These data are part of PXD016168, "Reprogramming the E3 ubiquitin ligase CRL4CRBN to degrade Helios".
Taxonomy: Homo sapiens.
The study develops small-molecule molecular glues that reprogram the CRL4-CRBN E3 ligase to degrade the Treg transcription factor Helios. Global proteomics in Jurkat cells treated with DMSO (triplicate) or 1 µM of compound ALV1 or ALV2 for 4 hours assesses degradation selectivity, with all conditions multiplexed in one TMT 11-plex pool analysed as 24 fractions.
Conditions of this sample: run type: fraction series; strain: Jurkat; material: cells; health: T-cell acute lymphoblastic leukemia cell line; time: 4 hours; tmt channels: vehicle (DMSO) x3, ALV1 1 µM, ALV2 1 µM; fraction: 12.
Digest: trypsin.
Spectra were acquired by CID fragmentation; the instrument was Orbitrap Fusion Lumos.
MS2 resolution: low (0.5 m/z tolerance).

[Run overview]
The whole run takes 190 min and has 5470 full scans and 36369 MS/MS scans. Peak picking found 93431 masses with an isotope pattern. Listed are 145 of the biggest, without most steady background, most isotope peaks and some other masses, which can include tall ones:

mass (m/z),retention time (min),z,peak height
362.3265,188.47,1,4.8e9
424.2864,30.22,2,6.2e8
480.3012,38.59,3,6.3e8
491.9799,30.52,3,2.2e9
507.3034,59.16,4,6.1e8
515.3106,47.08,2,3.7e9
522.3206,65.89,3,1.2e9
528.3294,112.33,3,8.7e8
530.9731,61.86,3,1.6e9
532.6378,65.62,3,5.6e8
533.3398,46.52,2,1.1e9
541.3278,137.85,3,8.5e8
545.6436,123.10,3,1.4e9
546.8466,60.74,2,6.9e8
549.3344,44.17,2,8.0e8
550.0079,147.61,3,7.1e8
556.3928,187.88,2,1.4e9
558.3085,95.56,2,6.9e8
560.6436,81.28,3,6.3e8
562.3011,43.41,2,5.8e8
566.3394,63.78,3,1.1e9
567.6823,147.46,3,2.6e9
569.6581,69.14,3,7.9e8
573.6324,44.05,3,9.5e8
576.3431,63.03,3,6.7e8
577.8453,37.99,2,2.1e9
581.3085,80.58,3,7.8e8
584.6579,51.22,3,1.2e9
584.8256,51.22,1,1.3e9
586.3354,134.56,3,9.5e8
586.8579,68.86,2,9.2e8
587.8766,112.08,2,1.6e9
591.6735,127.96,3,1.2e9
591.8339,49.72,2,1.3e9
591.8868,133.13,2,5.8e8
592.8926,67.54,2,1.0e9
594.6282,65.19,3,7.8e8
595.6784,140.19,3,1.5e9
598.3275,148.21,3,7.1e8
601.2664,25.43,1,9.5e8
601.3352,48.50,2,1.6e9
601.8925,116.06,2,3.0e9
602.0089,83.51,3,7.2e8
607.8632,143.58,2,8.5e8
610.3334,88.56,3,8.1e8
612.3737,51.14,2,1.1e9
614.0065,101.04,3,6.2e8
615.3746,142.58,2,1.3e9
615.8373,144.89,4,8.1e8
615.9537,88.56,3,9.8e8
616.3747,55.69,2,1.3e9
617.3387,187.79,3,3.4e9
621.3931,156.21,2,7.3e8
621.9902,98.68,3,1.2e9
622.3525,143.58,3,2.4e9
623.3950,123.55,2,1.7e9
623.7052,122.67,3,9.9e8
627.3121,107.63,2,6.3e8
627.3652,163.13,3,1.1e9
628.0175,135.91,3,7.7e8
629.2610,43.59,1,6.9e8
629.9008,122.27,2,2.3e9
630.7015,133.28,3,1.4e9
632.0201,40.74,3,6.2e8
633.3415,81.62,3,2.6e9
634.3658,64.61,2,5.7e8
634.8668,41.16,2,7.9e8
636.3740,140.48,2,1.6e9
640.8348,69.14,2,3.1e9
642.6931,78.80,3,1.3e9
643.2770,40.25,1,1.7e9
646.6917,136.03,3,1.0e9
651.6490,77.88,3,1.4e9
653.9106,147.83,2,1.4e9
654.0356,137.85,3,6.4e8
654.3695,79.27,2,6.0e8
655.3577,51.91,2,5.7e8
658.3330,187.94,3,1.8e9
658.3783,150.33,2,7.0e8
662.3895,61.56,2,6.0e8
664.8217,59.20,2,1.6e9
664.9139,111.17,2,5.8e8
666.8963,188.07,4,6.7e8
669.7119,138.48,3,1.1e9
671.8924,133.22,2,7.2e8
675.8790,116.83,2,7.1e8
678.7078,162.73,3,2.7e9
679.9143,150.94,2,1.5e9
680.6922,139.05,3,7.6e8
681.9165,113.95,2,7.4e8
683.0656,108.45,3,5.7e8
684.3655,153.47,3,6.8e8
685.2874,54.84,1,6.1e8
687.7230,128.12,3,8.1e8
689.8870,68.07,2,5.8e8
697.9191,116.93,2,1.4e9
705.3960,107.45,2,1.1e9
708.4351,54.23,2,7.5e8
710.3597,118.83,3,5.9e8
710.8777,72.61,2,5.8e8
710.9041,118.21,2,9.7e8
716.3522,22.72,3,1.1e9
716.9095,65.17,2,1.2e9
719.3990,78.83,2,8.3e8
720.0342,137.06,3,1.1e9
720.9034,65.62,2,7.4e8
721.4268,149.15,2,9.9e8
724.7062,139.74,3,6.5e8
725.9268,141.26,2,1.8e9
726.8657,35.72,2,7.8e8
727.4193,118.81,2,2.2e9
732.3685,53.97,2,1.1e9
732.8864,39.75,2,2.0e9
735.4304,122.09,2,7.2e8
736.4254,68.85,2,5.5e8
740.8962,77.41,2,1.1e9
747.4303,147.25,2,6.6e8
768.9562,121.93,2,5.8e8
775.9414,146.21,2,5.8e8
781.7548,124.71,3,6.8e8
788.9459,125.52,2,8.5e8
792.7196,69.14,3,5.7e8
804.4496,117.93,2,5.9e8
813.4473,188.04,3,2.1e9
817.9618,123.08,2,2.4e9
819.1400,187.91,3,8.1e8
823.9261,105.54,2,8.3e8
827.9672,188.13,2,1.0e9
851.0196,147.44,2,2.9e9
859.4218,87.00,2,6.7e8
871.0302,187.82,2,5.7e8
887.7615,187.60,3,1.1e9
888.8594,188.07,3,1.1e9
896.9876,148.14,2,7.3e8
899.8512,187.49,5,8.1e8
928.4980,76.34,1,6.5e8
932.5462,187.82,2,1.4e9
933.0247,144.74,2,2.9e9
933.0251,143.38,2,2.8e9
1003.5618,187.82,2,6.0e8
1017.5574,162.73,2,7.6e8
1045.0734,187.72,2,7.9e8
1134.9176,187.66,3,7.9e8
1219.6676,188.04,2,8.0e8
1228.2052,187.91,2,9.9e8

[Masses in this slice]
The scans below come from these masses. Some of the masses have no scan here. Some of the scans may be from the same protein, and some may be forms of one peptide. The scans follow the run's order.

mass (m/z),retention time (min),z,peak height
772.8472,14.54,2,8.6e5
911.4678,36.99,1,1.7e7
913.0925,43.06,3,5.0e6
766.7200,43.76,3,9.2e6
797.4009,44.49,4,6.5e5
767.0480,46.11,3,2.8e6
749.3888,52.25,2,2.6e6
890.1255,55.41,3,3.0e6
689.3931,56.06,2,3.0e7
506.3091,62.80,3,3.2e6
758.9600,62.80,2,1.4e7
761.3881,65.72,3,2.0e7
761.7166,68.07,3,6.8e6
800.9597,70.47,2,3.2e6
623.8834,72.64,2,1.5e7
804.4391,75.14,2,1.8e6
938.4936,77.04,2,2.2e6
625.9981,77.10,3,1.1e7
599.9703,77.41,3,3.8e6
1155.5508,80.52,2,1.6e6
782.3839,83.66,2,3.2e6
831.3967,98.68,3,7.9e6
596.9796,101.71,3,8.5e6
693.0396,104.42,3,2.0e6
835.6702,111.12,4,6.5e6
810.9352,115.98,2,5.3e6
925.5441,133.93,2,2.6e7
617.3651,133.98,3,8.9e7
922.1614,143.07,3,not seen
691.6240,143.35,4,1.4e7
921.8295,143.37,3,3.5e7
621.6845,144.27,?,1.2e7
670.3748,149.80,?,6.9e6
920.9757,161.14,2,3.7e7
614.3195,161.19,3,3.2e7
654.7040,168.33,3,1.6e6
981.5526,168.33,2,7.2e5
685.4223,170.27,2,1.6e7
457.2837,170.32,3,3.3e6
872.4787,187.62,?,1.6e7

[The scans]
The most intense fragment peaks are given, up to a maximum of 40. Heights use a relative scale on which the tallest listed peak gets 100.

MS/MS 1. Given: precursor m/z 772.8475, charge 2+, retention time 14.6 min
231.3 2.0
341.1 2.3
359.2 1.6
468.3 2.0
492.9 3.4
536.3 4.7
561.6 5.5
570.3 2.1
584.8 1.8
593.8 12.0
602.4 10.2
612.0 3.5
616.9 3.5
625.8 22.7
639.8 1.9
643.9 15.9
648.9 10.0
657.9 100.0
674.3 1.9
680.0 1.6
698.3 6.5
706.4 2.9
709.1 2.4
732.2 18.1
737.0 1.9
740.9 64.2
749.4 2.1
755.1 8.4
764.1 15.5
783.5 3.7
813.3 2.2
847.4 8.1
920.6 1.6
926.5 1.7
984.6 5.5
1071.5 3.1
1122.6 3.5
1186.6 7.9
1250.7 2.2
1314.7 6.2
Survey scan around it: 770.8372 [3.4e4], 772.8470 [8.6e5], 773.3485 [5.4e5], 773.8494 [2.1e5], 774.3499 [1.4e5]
Putative IDs:
  (tmt)-M(ox)NGALDHSDQPD: 0.99
From: CUGBP Elav-like family member 2 (CELF2, O95319)
Fragment ions: y2 = 231.3 | y3 = 359.2 | b7^2 = 492.9 | b8^2 = 536.3 | b9^2 = 593.8 | b4-NH3 = 602.4 | b10-H2O^2 = 648.9 | b10^2 = 657.9 | y6 = 698.3 | b11^2 = 706.4 | precursor-H2O^2 = 764.1 | y7 = 813.3 | b6 = 847.4 | y8 = 926.5 | b7 = 984.6 | b8 = 1071.5 | b9 = 1186.6 | b10 = 1314.7

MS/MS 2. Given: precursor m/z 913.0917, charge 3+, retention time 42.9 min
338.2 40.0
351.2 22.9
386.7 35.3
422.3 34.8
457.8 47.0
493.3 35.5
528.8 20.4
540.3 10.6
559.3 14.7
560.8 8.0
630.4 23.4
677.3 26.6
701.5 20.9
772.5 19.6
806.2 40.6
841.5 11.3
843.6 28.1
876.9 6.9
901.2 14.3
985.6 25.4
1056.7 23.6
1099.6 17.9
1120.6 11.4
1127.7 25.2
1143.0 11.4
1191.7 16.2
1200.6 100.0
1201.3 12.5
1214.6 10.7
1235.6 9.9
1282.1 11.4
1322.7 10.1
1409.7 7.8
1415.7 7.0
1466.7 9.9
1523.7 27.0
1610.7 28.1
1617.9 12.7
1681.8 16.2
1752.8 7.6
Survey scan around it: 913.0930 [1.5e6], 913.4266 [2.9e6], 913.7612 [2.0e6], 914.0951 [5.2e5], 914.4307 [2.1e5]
Putative IDs:
  (tmt)-GGGSAAAAAAAAASGGSSDNSIEHSDYR: 0.99
From: Pre-B-cell leukemia transcription factor 3 (PBX3, P40426)
Fragment ions: y2 = 338.2 | b8^2 = 386.7 | b9^2 = 422.3 | b10^2 = 457.8 | b11^2 = 493.3 | y4 = 540.3 | b5 = 559.3 | y9^2 = 560.8 | b6 = 630.4 | y5 = 677.3 | b7 = 701.5 | b8 = 772.5 | y15^2 or y6 = 806.2 | y16^2 = 841.5 | b9 = 843.6 | y17^2 = 876.9 | b21-H2O^2 = 901.2 | b11 = 985.6 | b12 = 1056.7 | b24^2 = 1099.6 | y9 = 1120.6 | b13 = 1127.7 | b25^2 = 1143.0 | b26-H2O^2 = 1191.7 | b26^2 = 1200.6 | b14 = 1214.6 | y10 = 1235.6 | b27^2 = 1282.1 | y11 = 1322.7 | y12 = 1409.7 | b17 = 1415.7 | y13 = 1466.7 | y14 = 1523.7 | y15 = 1610.7 | b19 = 1617.9 | y16 = 1681.8 | y17 = 1752.8

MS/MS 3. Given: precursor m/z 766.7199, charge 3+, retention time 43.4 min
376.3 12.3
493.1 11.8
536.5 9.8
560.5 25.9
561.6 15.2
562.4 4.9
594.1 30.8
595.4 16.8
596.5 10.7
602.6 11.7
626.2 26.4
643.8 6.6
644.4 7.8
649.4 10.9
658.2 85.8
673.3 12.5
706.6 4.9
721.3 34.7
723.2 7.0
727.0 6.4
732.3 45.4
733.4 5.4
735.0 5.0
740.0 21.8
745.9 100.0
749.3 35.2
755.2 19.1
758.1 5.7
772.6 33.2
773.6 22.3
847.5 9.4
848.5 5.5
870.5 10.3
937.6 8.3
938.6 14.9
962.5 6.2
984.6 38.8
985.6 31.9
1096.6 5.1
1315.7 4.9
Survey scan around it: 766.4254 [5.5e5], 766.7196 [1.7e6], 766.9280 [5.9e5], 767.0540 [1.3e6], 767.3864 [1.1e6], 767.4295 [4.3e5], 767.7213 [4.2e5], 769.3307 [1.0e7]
Compared with scan 1, the neutral mass is about 753.46 Da heavier. Recurring here: that scan's b6, b8^2, b9^2 and b11^2. Shifted by that mass: scan 1's y2 to 984.6 (y7 here).
Putative IDs:
  (tmt)-M(ox)NGALDHSDQPDPDAIK(tmt): 0.99
From: CUGBP Elav-like family member 2 (CELF2, O95319)
Fragment ions: y1 = 376.3 | y7^2 or b7^2 = 493.1 | b8^2 = 536.5 | y3 = 560.5 | b9^2 = 594.1 | y10^2 or b10^2 = 658.2 | b11^2 = 706.6 | b12-H2O^2 or b12-NH3^2 = 755.2 | y5 = 772.6 | b6 = 847.5 | b6+i = 848.5 | y7 = 984.6

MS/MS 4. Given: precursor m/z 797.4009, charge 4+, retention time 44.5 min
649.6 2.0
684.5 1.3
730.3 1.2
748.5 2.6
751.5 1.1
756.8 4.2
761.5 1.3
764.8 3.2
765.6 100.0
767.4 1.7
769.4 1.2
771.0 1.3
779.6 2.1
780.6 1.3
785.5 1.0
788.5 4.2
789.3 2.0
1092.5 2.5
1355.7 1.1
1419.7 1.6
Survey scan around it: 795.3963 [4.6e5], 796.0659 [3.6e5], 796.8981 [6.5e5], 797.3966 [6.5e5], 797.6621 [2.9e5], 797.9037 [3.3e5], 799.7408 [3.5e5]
Putative IDs: no reliable match

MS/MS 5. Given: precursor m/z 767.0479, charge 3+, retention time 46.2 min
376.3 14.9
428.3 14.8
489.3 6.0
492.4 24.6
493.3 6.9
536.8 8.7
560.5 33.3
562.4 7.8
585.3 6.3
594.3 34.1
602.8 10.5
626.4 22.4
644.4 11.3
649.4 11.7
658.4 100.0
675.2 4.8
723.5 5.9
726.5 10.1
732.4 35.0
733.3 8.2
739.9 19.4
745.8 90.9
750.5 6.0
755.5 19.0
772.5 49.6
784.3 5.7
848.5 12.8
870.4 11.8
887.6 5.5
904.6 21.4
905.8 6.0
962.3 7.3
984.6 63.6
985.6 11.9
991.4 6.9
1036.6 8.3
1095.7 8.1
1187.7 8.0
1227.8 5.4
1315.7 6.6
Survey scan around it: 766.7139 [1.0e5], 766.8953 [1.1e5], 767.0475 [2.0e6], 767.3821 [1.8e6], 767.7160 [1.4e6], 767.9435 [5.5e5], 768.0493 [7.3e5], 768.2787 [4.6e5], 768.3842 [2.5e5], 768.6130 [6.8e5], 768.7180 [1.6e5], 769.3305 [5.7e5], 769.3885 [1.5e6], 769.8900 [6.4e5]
Compared with scan 3, this peptide measures about 0.98 Da heavier. Shared peaks include scan 3's b8^2, b9^2, y1, y3, y5 and y7.
Putative IDs:
  (tmt)-M(ox)N(deam)GALDHSDQPDPDAIK(tmt): 0.95
From: CUGBP Elav-like family member 2 (CELF2, O95319)
Fragment ions: y1 = 376.3 | y2 = 489.3 | b2 = 492.4 | b8^2 = 536.8 | y3 = 560.5 | b9-H2O^2 = 585.3 | b9^2 = 594.3 | y11^2 = 726.5 | y5-NH3 or b12-H2O^2 = 755.5 | y5 = 772.5 | y12^2 = 784.3 | b6 = 848.5 | b14^2 = 870.4 | y6 = 887.6 | y15^2 = 904.6 | y7 = 984.6 | y8-NH3 = 1095.7 | b9 = 1187.7 | y9 = 1227.8 | b10 = 1315.7

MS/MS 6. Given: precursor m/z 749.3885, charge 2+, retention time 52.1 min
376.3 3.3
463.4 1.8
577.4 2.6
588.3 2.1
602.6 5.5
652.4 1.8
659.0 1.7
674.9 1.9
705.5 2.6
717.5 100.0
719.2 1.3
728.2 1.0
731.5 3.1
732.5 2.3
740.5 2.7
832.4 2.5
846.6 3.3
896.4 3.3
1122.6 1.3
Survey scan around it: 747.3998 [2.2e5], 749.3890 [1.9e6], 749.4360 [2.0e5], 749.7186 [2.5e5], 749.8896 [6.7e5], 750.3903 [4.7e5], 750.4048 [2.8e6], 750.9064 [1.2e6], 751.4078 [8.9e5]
Putative IDs:
  (tmt)-M(ox)C(cam)DEDIIK(tmt): 0.98
From: E3 ISG15--protein ligase HERC5 (HERC5, Q9UII4)
Fragment ions: y1 = 376.3 | y3 = 602.6 | b3 = 652.4 | y4 = 717.5 | precursor-H2O^2 = 740.5 | y5 = 846.6 | b5 = 896.4 | b7 = 1122.6

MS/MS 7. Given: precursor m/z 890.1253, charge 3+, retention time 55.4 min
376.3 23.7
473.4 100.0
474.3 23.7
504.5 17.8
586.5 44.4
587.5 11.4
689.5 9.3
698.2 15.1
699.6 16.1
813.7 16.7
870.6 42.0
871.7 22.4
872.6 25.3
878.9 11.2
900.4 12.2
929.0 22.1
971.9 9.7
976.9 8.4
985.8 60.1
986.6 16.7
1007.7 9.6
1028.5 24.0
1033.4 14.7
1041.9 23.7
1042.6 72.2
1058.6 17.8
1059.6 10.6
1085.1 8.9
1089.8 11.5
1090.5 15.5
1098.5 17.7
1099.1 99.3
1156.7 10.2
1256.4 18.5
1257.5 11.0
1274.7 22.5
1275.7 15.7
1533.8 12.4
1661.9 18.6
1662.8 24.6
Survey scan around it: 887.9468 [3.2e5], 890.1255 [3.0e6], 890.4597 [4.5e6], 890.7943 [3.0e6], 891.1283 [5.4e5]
Putative IDs:
  (tmt)-QGGNTNASVTDEEEHGNILPK(tmt): 0.99
From: WD repeat-containing protein 53 (WDR53, Q7Z5U6)
Fragment ions: y1 = 376.3 | y2 = 473.4 | y2+i = 474.3 | y7^2 = 504.5 | y3 = 586.5 | y3+i = 587.5 | y10^2 = 698.2 | y4 = 699.6 | y5 = 813.7 | y6 = 870.6 | y6+i = 871.7 | b7 = 872.6 | b15^2 = 900.4 | b17^2 = 985.8 | y7 = 1007.7 | b18^2 or y17^2 = 1041.9 | b9 = 1058.6 | b9+i = 1059.6 | b19-H2O^2 = 1089.8 | b19^2 = 1098.5 | b11 = 1274.7 | b11+i = 1275.7 | b14 = 1661.9

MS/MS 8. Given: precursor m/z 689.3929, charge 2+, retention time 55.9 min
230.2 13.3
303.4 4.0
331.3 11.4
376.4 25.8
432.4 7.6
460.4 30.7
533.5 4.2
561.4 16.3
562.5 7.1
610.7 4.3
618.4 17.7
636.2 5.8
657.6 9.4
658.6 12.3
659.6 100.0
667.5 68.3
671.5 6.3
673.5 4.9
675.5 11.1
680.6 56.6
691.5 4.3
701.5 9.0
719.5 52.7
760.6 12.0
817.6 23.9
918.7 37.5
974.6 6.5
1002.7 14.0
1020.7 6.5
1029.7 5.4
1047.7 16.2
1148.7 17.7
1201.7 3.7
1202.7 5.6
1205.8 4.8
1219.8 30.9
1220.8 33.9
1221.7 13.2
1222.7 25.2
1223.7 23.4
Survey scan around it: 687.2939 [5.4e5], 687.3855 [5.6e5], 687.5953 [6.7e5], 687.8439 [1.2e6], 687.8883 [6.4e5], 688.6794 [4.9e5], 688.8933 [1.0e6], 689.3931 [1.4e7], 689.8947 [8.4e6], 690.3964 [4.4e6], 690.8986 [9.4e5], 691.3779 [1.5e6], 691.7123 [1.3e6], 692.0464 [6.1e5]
Putative IDs:
  (tmt)-TETGTPWK(tmt): 0.99
From: Oxysterol-binding protein-related protein 11 (OSBPL11, Q9BXB4)
Fragment ions: a1 = 303.4 | b1 = 331.3 | y1 = 376.4 | a2 = 432.4 | b2 = 460.4 | a3 = 533.5 | b3 = 561.4 | y2 = 562.5 | b4 = 618.4 | y3 = 659.6 | precursor-H2O^2 = 680.6 | a5 = 691.5 | b5-H2O = 701.5 | b5 = 719.5 | y4 = 760.6 | y5 = 817.6 | y6 = 918.7 | a7 = 974.6 | b7 = 1002.7 | y7-H2O = 1029.7 | y7 = 1047.7

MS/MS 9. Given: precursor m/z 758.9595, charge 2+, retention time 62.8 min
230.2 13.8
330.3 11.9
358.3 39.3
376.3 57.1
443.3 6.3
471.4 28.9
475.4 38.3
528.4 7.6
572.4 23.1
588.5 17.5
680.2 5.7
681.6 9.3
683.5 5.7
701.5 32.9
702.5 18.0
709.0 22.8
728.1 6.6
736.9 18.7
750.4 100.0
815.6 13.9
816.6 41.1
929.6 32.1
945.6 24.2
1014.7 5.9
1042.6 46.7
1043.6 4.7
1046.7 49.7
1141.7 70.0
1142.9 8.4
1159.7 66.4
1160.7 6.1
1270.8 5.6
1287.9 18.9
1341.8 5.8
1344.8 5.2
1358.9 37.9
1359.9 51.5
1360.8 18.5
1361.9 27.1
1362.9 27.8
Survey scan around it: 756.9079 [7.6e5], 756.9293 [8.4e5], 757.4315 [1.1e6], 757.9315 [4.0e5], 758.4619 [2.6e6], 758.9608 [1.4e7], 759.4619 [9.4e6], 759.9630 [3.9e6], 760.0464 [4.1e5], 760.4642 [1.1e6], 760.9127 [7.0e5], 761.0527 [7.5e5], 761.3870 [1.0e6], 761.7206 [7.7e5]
Putative IDs:
  (tmt)-QLTENNIVK(tmt): 0.99
From: Prefoldin subunit 6 (PFDN6, O15212)
Fragment ions: a1 = 330.3 | b1 = 358.3 | y1 = 376.3 | a2 = 443.3 | b2 = 471.4 | y2 = 475.4 | b3 = 572.4 | y3 = 588.5 | b4-H2O = 683.5 | b4 = 701.5 | y4 = 702.5 | precursor-H2O^2 = 750.4 | b5 = 815.6 | y5 = 816.6 | b6 = 929.6 | y6 = 945.6 | a7 = 1014.7 | b7 = 1042.6 | b7+i = 1043.6 | y7 = 1046.7 | b8 = 1141.7 | b8+i = 1142.9 | y8 = 1159.7 | y8+i = 1160.7

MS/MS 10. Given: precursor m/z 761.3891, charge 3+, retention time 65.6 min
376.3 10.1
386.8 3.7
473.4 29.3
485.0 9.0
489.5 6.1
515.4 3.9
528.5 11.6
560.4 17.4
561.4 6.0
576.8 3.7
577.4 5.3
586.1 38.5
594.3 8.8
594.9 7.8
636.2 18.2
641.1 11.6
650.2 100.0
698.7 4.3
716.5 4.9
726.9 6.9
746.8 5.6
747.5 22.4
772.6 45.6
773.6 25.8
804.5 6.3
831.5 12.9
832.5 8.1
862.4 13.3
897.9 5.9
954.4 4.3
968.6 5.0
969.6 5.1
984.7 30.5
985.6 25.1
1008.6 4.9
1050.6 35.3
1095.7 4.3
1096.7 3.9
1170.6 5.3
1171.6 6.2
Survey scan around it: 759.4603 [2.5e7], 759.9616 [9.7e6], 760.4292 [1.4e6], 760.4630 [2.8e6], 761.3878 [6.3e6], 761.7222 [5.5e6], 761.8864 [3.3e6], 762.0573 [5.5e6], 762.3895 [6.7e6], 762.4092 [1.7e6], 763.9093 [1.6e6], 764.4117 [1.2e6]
Against scan 3, the neutral mass is about 15.99 Da lighter. The peaks in common include that scan's y1, y3, y5 and y7. Shifted by that mass, divided by the ion's charge: that scan's b6 to 831.5, b8^2 to 528.5, b9^2 to 586.1.
Putative IDs:
  (tmt)-MNGALDHSDQPDPDAIK(tmt): 0.99
From: CUGBP Elav-like family member 2 (CELF2, O95319)
Fragment ions: y1 = 376.3 | y5^2 = 386.8 | b7^2 or y11^3 = 485.0 | y2 = 489.5 | b3-NH3 = 515.4 | b8^2 = 528.5 | y3 = 560.4 | y3+i = 561.4 | b9^2 = 586.1 | b10^2 = 650.2 | b5 = 716.5 | y5 = 772.6 | y5+i = 773.6 | b13^2 = 804.5 | b6 = 831.5 | b6+i = 832.5 | b14^2 = 862.4 | b7 = 968.6 | y7 = 984.7 | y8-NH3 = 1095.7 | b9 = 1170.6

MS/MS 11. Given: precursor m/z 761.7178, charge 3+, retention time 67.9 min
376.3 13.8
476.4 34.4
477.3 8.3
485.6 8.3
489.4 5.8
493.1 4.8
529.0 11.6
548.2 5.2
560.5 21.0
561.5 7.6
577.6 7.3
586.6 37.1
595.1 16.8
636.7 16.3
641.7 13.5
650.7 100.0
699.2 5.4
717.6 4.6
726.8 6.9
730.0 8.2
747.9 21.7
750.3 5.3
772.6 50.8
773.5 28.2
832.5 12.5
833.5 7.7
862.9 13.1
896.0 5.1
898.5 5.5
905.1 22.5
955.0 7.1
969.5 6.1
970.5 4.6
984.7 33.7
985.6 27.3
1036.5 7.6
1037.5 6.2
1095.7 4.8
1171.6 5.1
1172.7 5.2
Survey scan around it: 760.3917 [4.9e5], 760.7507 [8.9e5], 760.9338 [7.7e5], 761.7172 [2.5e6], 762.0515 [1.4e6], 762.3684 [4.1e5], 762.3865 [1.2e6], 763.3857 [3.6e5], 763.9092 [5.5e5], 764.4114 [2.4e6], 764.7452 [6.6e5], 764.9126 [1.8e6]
Relative to scan 10, this peptide measures about 0.99 Da heavier. Recurring here: scan 10's b14^2, y1, y2, y3, y5 and y7.
Putative IDs:
  (tmt)-MN(deam)GALDHSDQPDPDAIK(tmt): 0.90
From: CUGBP Elav-like family member 2 (CELF2, O95319)
Fragment ions: y1 = 376.3 | b2 = 476.4 | b2+i = 477.3 | b7^2 = 485.6 | y2 = 489.4 | b8^2 = 529.0 | y3 = 560.5 | y3+i = 561.5 | b9^2 = 586.6 | b10^2 = 650.7 | b5 = 717.6 | y5 = 772.6 | y5+i = 773.5 | b6 = 832.5 | b6+i = 833.5 | b14^2 = 862.9 | b7 = 969.5 | b7+i = 970.5 | y7 = 984.7 | y8-NH3 = 1095.7 | b9 = 1171.6

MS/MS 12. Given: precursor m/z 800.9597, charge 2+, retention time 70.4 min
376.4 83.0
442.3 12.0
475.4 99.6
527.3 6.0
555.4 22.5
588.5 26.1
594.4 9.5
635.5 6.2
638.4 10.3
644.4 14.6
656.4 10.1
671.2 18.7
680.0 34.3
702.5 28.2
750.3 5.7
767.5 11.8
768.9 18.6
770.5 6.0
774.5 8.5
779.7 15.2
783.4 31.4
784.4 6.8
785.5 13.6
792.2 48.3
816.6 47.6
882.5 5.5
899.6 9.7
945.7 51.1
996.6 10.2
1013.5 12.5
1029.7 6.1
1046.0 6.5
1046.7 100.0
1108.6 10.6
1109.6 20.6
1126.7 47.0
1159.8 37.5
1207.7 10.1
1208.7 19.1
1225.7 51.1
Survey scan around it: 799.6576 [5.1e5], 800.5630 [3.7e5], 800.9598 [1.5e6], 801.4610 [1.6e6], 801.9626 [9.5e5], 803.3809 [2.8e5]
Against scan 9, the neutral mass is about 84.00 Da heavier. The peaks in common include scan 9's y1, y2, y3, y4, y5, y6, y7 and y8. Shifted by that mass: scan 9's b1 to 442.3 (b4 here), b2 to 555.4 (b5 here), b3 to 656.4 (b6 here), b4 to 785.5 (b7 here), b5 to 899.6 (b8 here).
Putative IDs:
  LEAQLTENNIVK(tmt): 0.99
From: Prefoldin subunit 6 (PFDN6, O15212)
Fragment ions: y1 = 376.4 | b4 = 442.3 | y2 = 475.4 | a5 = 527.3 | b5 = 555.4 | y3 = 588.5 | y9-H2O^2 = 635.5 | b6-H2O = 638.4 | y9^2 = 644.4 | b6 = 656.4 | y10^2 = 680.0 | y4 = 702.5 | b7-H2O = 767.5 | b7 = 785.5 | precursor-H2O^2 = 792.2 | y5 = 816.6 | b8-NH3 = 882.5 | b8 = 899.6 | y6 = 945.7 | b9-NH3 = 996.6 | b9 = 1013.5 | y7-NH3 = 1029.7 | y7 = 1046.7 | b10-H2O = 1108.6 | b10-NH3 = 1109.6 | b10 = 1126.7 | y8 = 1159.8 | b11-H2O = 1207.7 | b11-NH3 = 1208.7 | b11 = 1225.7

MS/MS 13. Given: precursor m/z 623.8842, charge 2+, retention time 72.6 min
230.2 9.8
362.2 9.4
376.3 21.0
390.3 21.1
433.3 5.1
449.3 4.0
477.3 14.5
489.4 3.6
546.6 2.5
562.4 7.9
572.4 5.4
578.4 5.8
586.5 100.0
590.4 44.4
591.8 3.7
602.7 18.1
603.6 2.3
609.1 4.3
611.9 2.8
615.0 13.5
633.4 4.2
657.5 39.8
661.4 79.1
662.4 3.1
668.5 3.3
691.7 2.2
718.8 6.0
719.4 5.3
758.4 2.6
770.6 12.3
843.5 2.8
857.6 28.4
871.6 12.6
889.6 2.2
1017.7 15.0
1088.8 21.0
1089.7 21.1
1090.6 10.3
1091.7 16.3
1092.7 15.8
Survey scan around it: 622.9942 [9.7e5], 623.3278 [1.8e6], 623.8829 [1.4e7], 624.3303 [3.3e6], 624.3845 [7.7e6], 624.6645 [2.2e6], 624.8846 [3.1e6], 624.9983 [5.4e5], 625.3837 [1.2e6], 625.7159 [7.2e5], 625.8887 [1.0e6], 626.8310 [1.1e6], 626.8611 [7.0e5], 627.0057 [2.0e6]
Putative IDs:
  (tmt)-C(cam)SLAPLK(tmt): 0.99
From: RNA N(6)-adenosine-methyltransferase METTL16 (METTL16, Q86W50)
Fragment ions: a1 = 362.2 | y1 = 376.3 | b1 = 390.3 | a2 = 449.3 | b2 = 477.3 | y2 = 489.4 | a3 = 562.4 | b3-H2O = 572.4 | y3 = 586.5 | b3 = 590.4 | precursor-H2O^2 = 615.0 | a4 = 633.4 | y4 = 657.5 | b4 = 661.4 | b4+i = 662.4 | b5 = 758.4 | y5 = 770.6 | a6 = 843.5 | y6 = 857.6 | b6 = 871.6

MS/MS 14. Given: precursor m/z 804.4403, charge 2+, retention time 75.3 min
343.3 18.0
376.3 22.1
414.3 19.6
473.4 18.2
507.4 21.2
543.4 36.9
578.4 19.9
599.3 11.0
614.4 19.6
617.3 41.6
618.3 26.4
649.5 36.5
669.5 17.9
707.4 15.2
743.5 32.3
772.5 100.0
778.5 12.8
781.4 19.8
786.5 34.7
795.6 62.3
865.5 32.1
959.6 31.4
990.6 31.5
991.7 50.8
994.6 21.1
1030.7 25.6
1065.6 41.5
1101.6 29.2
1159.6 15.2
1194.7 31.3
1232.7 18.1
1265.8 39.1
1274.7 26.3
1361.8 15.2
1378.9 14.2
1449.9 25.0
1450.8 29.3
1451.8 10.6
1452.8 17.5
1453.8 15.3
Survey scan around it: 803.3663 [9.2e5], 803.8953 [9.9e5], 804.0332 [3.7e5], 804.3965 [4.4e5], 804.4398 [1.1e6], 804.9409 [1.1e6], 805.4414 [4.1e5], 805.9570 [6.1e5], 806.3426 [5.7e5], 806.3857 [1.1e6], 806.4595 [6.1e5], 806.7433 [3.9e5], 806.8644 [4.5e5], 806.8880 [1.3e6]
Putative IDs:
  (tmt)-LAEAESEAAMK(tmt): 0.99
From: Iron-sulfur cluster co-chaperone protein HscB (HSCB, Q8IWL3)
Fragment ions: b1 = 343.3 | y1 = 376.3 | b2 = 414.3 | y2 = 507.4 | b3 = 543.4 | y3 = 578.4 | b4 = 614.4 | y4 = 649.5 | b5 = 743.5 | y5 = 778.5 | precursor-H2O^2 = 795.6 | y6 = 865.5 | b7 = 959.6 | y7 = 994.6 | b8 = 1030.7 | y8 = 1065.6 | b9 = 1101.6 | y9 = 1194.7 | b10 = 1232.7 | y10 = 1265.8

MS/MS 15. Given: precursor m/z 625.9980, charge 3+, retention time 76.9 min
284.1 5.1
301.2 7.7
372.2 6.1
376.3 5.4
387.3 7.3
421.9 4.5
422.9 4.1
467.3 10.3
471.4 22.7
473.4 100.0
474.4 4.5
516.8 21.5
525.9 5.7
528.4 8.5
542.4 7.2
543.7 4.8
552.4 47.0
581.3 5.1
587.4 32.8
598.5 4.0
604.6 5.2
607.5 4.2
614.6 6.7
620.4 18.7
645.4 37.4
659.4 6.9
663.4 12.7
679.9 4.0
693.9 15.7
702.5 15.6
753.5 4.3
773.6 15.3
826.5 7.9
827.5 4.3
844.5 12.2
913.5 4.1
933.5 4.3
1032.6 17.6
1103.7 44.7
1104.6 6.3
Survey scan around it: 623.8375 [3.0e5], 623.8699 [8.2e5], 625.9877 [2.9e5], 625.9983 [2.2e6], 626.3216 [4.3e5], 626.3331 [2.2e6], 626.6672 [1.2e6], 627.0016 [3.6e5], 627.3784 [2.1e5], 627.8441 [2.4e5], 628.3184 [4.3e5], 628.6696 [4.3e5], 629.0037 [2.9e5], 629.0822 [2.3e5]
Putative IDs:
  (tmt)-SQDVNC(cam)VAWNPK(tmt): 0.99
From: Probable cytosolic iron-sulfur protein assembly protein CIAO1 (CIAO1, O76071)
Fragment ions: y1 = 376.3 | b6^2 = 467.3 | y2 = 473.4 | y2+i = 474.4 | b7^2 = 516.8 | b3-H2O = 542.4 | y7^2 or b8^2 = 552.4 | y3 = 587.4 | precursor-H2O^3 = 620.4 | b9^2 = 645.4 | b4 = 659.4 | b10^2 = 702.5 | y4 = 773.6 | y5-H2O = 826.5 | y5-H2O+i = 827.5 | y5 = 844.5 | b6 = 933.5 | b7 = 1032.6 | y7 = 1103.7 | y7+i = 1104.6

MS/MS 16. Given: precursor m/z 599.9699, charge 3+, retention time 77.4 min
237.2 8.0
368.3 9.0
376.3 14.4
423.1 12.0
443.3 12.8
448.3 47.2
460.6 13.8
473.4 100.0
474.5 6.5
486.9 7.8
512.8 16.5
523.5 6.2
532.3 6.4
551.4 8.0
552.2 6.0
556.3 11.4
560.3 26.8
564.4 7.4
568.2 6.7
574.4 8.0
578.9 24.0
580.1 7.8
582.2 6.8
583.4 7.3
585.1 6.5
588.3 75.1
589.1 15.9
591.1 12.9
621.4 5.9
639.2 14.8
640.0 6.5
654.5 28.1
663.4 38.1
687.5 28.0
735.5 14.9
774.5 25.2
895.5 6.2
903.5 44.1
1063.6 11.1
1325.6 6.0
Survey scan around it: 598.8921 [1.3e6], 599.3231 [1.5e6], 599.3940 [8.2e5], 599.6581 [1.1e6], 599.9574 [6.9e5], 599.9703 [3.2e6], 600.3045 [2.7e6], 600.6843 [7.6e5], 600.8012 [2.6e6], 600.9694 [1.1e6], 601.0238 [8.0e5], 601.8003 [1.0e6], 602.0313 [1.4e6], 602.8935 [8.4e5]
Putative IDs:
  (tmt)-MVNLSEC(cam)M(ox)DPK(tmt): 0.99
From: Ubiquitin-like modifier-activating enzyme ATG7 (ATG7, O95352)
Fragment ions: y2^2 = 237.2 | y4^2 = 368.3 | y1 = 376.3 | b6-H2O^2 or b2-NH3 = 443.3 | y5^2 = 448.3 | y2 = 473.4 | y2+i = 474.5 | y6^2 = 512.8 | b7-H2O^2 = 523.5 | b7^2 = 532.3 | y7^2 or b3-H2O = 556.3 | b3 = 574.4 | y3 = 588.3 | y3+i = 589.1 | b9-H2O^2 = 654.5 | b9^2 = 663.4 | b4 = 687.5 | y4 = 735.5 | b5 = 774.5 | y5 = 895.5 | b6 = 903.5 | b7 = 1063.6 | b9 = 1325.6

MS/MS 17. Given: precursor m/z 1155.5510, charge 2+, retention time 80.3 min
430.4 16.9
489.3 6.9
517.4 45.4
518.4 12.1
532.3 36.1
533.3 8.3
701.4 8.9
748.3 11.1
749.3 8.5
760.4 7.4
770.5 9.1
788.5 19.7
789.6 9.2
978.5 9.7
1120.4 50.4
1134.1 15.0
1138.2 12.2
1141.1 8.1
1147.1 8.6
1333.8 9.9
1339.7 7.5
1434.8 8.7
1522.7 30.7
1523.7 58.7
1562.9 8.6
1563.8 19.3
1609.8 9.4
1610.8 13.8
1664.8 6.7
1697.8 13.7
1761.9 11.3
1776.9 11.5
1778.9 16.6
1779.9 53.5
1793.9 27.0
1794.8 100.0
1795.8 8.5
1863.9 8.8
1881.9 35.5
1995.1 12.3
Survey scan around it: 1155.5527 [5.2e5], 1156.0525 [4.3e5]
Putative IDs:
  (tmt)-SLSPSSPSSSWTETDVEER: 0.90
From: 2',5'-phosphodiesterase 12 (PDE12, Q6L8Q7)
Fragment ions: b2 = 430.4 | a3 = 489.3 | b3 = 517.4 | b3+i = 518.4 | y4 = 532.3 | y4+i = 533.3 | b5 = 701.4 | y6 = 748.3 | a6 = 760.4 | b6-H2O = 770.5 | b6 = 788.5 | b6+i = 789.6 | y8 = 978.5 | y13 = 1522.7 | b13 = 1562.9 | y14 = 1609.8 | y16-NH3 = 1776.9 | b15 = 1778.9 | y16 = 1793.9 | y17-NH3 = 1863.9

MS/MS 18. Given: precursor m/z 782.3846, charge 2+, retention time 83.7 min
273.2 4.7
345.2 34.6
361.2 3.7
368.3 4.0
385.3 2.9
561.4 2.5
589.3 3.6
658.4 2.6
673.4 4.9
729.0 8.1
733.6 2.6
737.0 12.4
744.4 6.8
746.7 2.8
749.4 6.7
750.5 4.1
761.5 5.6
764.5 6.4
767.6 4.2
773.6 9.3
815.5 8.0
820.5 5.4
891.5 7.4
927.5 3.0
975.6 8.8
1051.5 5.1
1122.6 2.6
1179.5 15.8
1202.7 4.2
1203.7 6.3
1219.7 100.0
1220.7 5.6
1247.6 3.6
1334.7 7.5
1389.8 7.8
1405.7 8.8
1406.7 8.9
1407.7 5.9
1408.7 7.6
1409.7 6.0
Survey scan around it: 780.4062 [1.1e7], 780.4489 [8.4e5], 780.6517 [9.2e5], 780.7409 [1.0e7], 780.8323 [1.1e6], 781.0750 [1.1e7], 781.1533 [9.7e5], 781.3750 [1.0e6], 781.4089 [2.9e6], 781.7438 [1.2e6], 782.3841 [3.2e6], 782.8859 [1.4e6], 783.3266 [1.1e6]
Putative IDs:
  (tmt)-DPFC(cam)AAC(cam)QPLR: 0.99
From: Histone-lysine N-methyltransferase KMT5C (KMT5C, Q86Y97)
Fragment ions: b1 = 345.2 | y3-NH3 = 368.3 | y3 = 385.3 | a3 = 561.4 | b3 = 589.3 | y5 = 673.4 | y6 = 744.4 | b4 = 749.4 | b4+i = 750.5 | precursor-H2O^2 = 773.6 | y7 = 815.5 | b5 = 820.5 | b6 = 891.5 | y8 = 975.6 | b7 = 1051.5 | y9 = 1122.6 | b8 = 1179.5 | y10-NH3 = 1202.7 | y10 = 1219.7 | y10+i = 1220.7 | b10 = 1389.8

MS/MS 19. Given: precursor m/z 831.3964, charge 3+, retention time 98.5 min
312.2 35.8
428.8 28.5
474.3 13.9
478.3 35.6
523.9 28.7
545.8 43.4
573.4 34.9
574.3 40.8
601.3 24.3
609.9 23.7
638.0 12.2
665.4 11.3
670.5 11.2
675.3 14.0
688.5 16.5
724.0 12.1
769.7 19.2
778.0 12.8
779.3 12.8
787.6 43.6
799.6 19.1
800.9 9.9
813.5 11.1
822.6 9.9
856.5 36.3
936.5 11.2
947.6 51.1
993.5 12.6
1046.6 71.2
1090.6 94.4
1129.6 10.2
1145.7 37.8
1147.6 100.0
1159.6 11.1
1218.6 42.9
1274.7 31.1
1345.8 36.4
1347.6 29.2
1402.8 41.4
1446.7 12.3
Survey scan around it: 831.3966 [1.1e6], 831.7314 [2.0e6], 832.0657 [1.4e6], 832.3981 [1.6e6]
Putative IDs:
  (tmt)-ELESVC(cam)VVEAGPGTC(cam)TFDHR: 0.99
From: 2',5'-phosphodiesterase 12 (PDE12, Q6L8Q7)
Fragment ions: y2 = 312.2 | b6^2 = 474.3 | b7^2 = 523.9 | y9^2 = 545.8 | a3 = 573.4 | y4 = 574.3 | y11^2 = 609.9 | b9^2 = 638.0 | y12-H2O^2 = 665.4 | b4-H2O = 670.5 | y5 = 675.3 | b4 = 688.5 | y13^2 = 724.0 | b13^2 = 779.3 | b5 = 787.6 | y7 = 936.5 | b6 = 947.6 | y8 = 993.5 | b7 = 1046.6 | y9 = 1090.6 | b8 = 1145.7 | y10 = 1147.6 | b19^2 = 1159.6 | y11 = 1218.6 | b9 = 1274.7 | b10 = 1345.8 | y12 = 1347.6 | b11 = 1402.8 | y13 = 1446.7

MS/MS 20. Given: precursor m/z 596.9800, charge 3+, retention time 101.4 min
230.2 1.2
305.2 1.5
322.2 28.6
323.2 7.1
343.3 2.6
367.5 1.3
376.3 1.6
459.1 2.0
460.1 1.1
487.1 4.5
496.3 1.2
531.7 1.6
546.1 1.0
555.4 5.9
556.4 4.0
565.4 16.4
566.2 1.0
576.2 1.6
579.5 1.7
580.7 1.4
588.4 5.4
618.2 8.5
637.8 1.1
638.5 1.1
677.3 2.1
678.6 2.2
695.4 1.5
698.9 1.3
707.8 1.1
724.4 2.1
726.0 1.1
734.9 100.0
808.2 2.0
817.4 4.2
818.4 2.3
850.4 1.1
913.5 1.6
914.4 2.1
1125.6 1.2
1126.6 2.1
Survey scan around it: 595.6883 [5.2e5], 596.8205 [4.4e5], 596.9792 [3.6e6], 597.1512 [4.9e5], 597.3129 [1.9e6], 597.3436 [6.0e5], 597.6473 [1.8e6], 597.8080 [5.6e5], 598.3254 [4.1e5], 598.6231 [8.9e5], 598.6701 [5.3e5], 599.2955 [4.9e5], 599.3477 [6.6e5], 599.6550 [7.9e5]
Putative IDs:
  (tmt)-LPDNFRPPGEDFR: 0.99
From: RNA-binding protein 12B (RBM12B, Q8IXT5)
Fragment ions: y2 = 322.2 | b1 = 343.3 | b3 = 555.4 | y10^2 = 618.2 | b10^2 = 677.3 | y7 = 817.4 | y7+i = 818.4

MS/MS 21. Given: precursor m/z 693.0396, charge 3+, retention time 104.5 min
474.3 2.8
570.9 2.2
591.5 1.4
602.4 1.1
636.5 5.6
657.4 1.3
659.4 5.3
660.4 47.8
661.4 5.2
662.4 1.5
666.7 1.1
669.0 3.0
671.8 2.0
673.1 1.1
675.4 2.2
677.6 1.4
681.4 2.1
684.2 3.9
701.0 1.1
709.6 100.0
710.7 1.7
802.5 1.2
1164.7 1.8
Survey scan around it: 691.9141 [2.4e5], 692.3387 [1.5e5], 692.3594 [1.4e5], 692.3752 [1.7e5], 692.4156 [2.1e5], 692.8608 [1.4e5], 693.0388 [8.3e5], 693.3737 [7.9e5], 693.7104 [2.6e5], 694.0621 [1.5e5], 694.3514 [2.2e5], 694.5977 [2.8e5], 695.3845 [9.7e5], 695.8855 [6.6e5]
Putative IDs: no confident match

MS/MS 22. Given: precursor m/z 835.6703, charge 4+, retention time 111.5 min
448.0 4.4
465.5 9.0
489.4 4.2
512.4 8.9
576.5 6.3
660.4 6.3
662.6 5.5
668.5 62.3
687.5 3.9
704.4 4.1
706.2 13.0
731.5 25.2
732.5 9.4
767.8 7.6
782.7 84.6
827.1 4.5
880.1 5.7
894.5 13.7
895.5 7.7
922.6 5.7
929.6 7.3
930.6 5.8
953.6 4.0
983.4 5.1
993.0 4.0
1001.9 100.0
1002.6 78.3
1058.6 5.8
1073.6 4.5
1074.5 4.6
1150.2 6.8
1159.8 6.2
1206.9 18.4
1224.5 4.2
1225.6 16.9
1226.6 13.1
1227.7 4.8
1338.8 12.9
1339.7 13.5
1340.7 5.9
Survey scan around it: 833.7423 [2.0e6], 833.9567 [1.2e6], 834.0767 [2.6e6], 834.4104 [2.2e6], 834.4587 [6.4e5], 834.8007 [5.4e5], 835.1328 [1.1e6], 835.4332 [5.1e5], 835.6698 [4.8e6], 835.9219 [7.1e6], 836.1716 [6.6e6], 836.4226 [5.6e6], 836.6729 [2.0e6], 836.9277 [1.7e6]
Putative IDs:
  (tmt)-ETEAAYESDIPEELC(cam)GHHLPQQSLK(tmt): 0.90
From: DIS3-like exonuclease 2 (DIS3L2, Q8IYB7)
Fragment ions: y6^2 = 465.5 | y2 = 489.4 | b7^2 = 512.4 | y3 = 576.5 | b4 = 660.4 | y4 = 704.4 | y16^3 = 706.2 | b5 = 731.5 | b5+i = 732.5 | b12^2 = 782.7 | b6 = 894.5 | b6+i = 895.5 | y6 = 929.6 | y15^2 = 1001.9 | b9 = 1225.6 | b9+i = 1226.6 | b10 = 1338.8 | b10+i = 1339.7

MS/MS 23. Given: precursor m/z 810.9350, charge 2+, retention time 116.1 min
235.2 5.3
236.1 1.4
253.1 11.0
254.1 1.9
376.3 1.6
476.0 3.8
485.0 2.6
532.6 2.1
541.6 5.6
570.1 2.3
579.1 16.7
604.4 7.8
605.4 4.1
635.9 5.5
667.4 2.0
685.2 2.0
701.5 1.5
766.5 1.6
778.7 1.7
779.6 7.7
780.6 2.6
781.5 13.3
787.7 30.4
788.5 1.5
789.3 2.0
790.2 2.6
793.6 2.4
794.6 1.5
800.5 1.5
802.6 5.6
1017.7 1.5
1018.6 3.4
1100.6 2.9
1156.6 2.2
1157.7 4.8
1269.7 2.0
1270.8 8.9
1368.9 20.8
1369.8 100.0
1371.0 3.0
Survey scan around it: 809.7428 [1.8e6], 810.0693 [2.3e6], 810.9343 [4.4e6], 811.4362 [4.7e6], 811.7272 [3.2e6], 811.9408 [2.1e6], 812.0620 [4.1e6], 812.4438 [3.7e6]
Putative IDs:
  (tmt)-MNEPPTSLGLVPH: 0.75
From: Ubiquitin-like modifier-activating enzyme ATG7 (ATG7, O95352), if the peptide is right
Fragment ions: y2-H2O = 235.2 | y2 = 253.1 | b3 = 604.4 | b3+i = 605.4 | b5-NH3 = 781.5 | b9 = 1156.6 | b10 = 1269.7 | b11 = 1368.9

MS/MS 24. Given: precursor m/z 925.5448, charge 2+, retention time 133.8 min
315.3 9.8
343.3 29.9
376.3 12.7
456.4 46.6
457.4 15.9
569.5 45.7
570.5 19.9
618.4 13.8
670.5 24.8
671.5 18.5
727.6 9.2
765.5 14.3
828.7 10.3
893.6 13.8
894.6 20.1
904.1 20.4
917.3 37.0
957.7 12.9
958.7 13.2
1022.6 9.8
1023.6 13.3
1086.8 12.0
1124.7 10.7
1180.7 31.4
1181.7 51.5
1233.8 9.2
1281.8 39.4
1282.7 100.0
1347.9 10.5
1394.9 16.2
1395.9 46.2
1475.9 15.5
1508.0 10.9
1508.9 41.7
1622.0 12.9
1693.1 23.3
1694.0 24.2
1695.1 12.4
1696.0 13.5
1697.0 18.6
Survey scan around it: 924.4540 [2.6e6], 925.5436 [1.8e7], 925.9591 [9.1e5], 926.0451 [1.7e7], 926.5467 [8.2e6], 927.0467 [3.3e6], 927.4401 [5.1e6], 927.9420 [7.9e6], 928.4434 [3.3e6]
Putative IDs:
  (tmt)-LLITGTEQFNQK(tmt): 0.99
From: Golgi-specific brefeldin A-resistance guanine nucleotide exchange factor 1 (GBF1, Q92538)
Fragment ions: a1 = 315.3 | b1 = 343.3 | y1 = 376.3 | b2 = 456.4 | b2+i = 457.4 | b3 = 569.5 | b3+i = 570.5 | y3 = 618.4 | b4 = 670.5 | b5 = 727.6 | y4 = 765.5 | b6 = 828.7 | y5 = 893.6 | b7 = 957.7 | y6 = 1022.6 | y8 = 1180.7 | y9 = 1281.8 | y10 = 1394.9 | y11 = 1508.0

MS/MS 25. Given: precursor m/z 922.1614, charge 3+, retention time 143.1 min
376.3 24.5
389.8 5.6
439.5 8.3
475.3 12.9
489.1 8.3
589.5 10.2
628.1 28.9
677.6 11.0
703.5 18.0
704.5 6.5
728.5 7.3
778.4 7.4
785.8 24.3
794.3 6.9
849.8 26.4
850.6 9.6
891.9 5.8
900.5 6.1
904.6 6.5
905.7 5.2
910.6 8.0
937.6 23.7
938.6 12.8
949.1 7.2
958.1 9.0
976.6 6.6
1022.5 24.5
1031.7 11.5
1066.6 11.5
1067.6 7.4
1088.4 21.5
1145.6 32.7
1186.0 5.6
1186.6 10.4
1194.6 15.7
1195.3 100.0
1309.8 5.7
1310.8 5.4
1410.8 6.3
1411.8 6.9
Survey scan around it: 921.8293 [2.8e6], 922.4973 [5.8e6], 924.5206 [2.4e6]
Putative IDs: no confident match

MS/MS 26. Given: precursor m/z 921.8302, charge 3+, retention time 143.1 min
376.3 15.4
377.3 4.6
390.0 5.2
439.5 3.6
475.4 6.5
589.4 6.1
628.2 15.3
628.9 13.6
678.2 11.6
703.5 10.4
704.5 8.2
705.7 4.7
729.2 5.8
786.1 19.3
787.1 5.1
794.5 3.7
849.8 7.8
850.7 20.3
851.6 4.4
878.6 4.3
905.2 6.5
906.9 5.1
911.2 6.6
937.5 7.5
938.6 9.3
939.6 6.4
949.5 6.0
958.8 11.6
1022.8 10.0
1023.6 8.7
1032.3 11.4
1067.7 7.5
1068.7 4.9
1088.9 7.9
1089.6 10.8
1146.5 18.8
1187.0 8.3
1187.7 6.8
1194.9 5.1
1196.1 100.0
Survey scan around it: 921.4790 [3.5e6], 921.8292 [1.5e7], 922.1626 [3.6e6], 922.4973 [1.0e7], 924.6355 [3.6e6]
Putative IDs:
  (tmt)-GAHGIIVVYDVTDQESFNNVK(tmt): 0.99
From: Ras-related protein Rab-1A (RAB1A, P62820)
Fragment ions: y1 = 376.3 | y1+i = 377.3 | b6^2 = 390.0 | b7^2 = 439.5 | y2 = 475.4 | y3 = 589.4 | b10^2 = 628.2 | y4 = 703.5 | b14^2 = 849.8 | y5 = 850.7 | y5+i = 851.6 | b15-H2O^2 = 905.2 | y6 = 937.5

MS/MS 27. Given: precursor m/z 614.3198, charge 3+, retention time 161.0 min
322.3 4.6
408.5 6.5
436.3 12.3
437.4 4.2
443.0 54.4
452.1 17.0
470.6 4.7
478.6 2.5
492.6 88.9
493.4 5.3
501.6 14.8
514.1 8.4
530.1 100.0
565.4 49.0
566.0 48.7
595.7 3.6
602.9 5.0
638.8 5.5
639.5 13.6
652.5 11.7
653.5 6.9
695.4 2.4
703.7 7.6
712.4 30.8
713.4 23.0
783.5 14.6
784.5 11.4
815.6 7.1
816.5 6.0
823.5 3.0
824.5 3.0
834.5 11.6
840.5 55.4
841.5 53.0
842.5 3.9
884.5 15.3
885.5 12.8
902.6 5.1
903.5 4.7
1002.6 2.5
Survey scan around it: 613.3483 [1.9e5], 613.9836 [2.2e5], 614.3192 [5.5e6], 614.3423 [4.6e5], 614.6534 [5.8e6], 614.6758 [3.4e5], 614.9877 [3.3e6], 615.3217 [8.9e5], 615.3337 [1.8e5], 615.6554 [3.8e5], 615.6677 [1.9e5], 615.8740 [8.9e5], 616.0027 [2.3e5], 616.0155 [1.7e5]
Putative IDs:
  (tmt)-DPPIYSVGAFENFR: 0.99
From: RNA-binding protein 12B (RBM12B, Q8IXT5)
Fragment ions: y2 = 322.3 | y3 = 436.3 | y3+i = 437.4 | b6^2 = 452.1 | y8^2 = 470.6 | b7-H2O^2 = 492.6 | b7^2 = 501.6 | y9^2 = 514.1 | b8^2 = 530.1 | y4 = 565.4 | b4 = 652.5 | y5-NH3 = 695.4 | y5 = 712.4 | y6 = 783.5 | b5 = 815.6 | y7-NH3 = 823.5 | y7 = 840.5 | b6-H2O = 884.5 | b6 = 902.6

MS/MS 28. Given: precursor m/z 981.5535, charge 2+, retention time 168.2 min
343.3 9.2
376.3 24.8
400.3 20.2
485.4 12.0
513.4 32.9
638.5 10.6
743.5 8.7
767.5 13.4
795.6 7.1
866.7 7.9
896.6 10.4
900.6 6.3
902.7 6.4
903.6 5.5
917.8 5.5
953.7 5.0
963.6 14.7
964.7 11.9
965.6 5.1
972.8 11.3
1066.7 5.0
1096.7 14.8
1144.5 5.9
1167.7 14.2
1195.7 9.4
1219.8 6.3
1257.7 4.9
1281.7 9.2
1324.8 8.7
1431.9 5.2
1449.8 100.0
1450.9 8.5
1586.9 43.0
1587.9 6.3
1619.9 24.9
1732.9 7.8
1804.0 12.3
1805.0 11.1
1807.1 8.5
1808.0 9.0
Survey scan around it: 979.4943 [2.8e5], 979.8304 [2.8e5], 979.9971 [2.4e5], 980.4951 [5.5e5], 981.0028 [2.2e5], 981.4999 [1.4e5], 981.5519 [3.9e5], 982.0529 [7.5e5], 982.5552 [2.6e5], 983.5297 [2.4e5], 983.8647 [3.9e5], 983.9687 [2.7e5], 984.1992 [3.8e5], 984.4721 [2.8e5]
Putative IDs:
  (tmt)-IGLPANASLEEFDK(tmt): 0.99
From: CCA tRNA nucleotidyltransferase 1, mitochondrial (TRNT1, Q96Q11)
Fragment ions: b1 = 343.3 | y1 = 376.3 | b2 = 400.3 | a3 = 485.4 | b3 = 513.4 | y3 = 638.5 | y4 = 767.5 | b6 = 795.6 | b7 = 866.7 | y5 = 896.6 | b8 = 953.7 | precursor-H2O^2 = 972.8 | b9 = 1066.7 | y7 = 1096.7 | y8 = 1167.7 | b10 = 1195.7 | y9 = 1281.7 | b11 = 1324.8 | y11-H2O = 1431.9 | y11 = 1449.8 | y11+i = 1450.9 | b13 = 1586.9 | b13+i = 1587.9 | y13 = 1619.9

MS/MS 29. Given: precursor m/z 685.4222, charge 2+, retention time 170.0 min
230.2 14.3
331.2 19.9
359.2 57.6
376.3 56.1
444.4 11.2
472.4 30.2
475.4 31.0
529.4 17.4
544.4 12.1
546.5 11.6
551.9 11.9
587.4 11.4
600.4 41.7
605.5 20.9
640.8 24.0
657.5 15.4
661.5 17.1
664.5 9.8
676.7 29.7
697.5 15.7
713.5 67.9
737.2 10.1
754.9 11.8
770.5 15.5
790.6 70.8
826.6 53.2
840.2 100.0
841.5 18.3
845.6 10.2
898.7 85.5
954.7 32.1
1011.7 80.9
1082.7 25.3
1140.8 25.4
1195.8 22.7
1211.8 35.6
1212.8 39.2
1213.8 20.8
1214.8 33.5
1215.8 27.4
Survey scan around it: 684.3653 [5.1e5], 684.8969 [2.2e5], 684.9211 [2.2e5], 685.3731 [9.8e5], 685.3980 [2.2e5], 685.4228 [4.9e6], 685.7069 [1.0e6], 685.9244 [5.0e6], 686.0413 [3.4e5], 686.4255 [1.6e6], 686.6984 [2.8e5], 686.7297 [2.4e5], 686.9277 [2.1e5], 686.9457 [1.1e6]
Putative IDs:
  (tmt)-EIGALLQQLR: 0.99
From: CCA tRNA nucleotidyltransferase 1, mitochondrial (TRNT1, Q96Q11)
Fragment ions: a1 = 331.2 | b1 = 359.2 | a2 = 444.4 | b2 = 472.4 | b3 = 529.4 | y4 = 544.4 | b4 = 600.4 | y5 = 657.5 | precursor-H2O^2 = 676.7 | b5 = 713.5 | y6 = 770.5 | b6 = 826.6 | y7 = 841.5 | y8 = 898.7 | b7 = 954.7 | y9 = 1011.7 | b8 = 1082.7 | b9 = 1195.8

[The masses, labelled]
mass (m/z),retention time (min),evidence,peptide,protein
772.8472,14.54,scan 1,(tmt)-M(ox)NGALDHSDQPD,CELF2
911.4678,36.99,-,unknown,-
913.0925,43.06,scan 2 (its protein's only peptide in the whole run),(tmt)-GGGSAAAAAAAAASGGSSDNSIEHSDYR,PBX3 (rests on one peptide)
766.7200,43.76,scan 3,(tmt)-M(ox)NGALDHSDQPDPDAIK(tmt),CELF2
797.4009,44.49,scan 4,unknown,-
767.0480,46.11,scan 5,(tmt)-M(ox)N(deam)GALDHSDQPDPDAIK(tmt),CELF2
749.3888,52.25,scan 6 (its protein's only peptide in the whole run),(tmt)-M(ox)C(cam)DEDIIK(tmt),HERC5 (rests on one peptide)
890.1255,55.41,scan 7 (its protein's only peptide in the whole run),(tmt)-QGGNTNASVTDEEEHGNILPK(tmt),WDR53 (rests on one peptide)
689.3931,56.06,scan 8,(tmt)-TETGTPWK(tmt),OSBPL11
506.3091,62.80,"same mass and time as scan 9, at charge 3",(tmt)-QLTENNIVK(tmt),PFDN6
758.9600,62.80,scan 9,(tmt)-QLTENNIVK(tmt),PFDN6
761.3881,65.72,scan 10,(tmt)-MNGALDHSDQPDPDAIK(tmt),CELF2
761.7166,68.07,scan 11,(tmt)-MN(deam)GALDHSDQPDPDAIK(tmt),CELF2
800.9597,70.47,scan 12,LEAQLTENNIVK(tmt),PFDN6
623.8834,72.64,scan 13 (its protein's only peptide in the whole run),(tmt)-C(cam)SLAPLK(tmt),METTL16 (rests on one peptide)
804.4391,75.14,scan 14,(tmt)-LAEAESEAAMK(tmt),HSCB
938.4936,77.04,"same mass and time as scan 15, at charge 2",(tmt)-SQDVNC(cam)VAWNPK(tmt),CIAO1
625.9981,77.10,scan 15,(tmt)-SQDVNC(cam)VAWNPK(tmt),CIAO1
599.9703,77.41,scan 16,(tmt)-MVNLSEC(cam)M(ox)DPK(tmt),ATG7
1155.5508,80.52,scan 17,(tmt)-SLSPSSPSSSWTETDVEER,PDE12
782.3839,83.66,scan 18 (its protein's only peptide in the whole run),(tmt)-DPFC(cam)AAC(cam)QPLR,KMT5C (rests on one peptide)
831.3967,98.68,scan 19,(tmt)-ELESVC(cam)VVEAGPGTC(cam)TFDHR,PDE12
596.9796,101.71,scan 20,(tmt)-LPDNFRPPGEDFR,RBM12B
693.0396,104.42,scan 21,unknown,-
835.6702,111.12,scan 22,(tmt)-ETEAAYESDIPEELC(cam)GHHLPQQSLK(tmt),DIS3L2
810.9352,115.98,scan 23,(tmt)-MNEPPTSLGLVPH (uncertain),"ATG7, if the peptide is right"
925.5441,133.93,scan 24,(tmt)-LLITGTEQFNQK(tmt),GBF1
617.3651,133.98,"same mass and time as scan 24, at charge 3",(tmt)-LLITGTEQFNQK(tmt),GBF1
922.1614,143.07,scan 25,unknown,-
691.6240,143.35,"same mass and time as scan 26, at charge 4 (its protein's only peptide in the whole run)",(tmt)-GAHGIIVVYDVTDQESFNNVK(tmt),RAB1A (rests on one peptide)
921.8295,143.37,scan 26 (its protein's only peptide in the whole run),(tmt)-GAHGIIVVYDVTDQESFNNVK(tmt),RAB1A (rests on one peptide)
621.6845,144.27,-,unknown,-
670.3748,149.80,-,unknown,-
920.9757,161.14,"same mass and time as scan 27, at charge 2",(tmt)-DPPIYSVGAFENFR,RBM12B
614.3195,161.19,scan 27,(tmt)-DPPIYSVGAFENFR,RBM12B
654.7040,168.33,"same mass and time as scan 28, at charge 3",(tmt)-IGLPANASLEEFDK(tmt),TRNT1
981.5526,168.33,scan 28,(tmt)-IGLPANASLEEFDK(tmt),TRNT1
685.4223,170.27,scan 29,(tmt)-EIGALLQQLR,TRNT1
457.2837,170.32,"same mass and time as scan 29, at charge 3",(tmt)-EIGALLQQLR,TRNT1
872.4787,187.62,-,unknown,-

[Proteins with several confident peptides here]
- Scans 1, 3, 5, 10 and 11: 2 peptides of CUGBP Elav-like family member 2 (CELF2, O95319). These scans cover residues 25-41 of its 508 residues.
- Scans 9 and 12: 2 peptides of Prefoldin subunit 6 (PFDN6, O15212). These scans cover residues 33-44 of its 129 residues.
- Scans 17 and 19: 2 peptides of 2',5'-phosphodiesterase 12 (PDE12, Q6L8Q7). These scans cover residues 215-233 and 263-282 of its 609 residues.
- Scans 20 and 27: 2 peptides of RNA-binding protein 12B (RBM12B, Q8IXT5). These scans cover residues 515-528 and 861-873 of its 1001 residues.
- Scans 28 and 29: 2 peptides of CCA tRNA nucleotidyltransferase 1, mitochondrial (TRNT1, Q96Q11). These scans cover residues 267-280 and 403-412 of its 434 residues.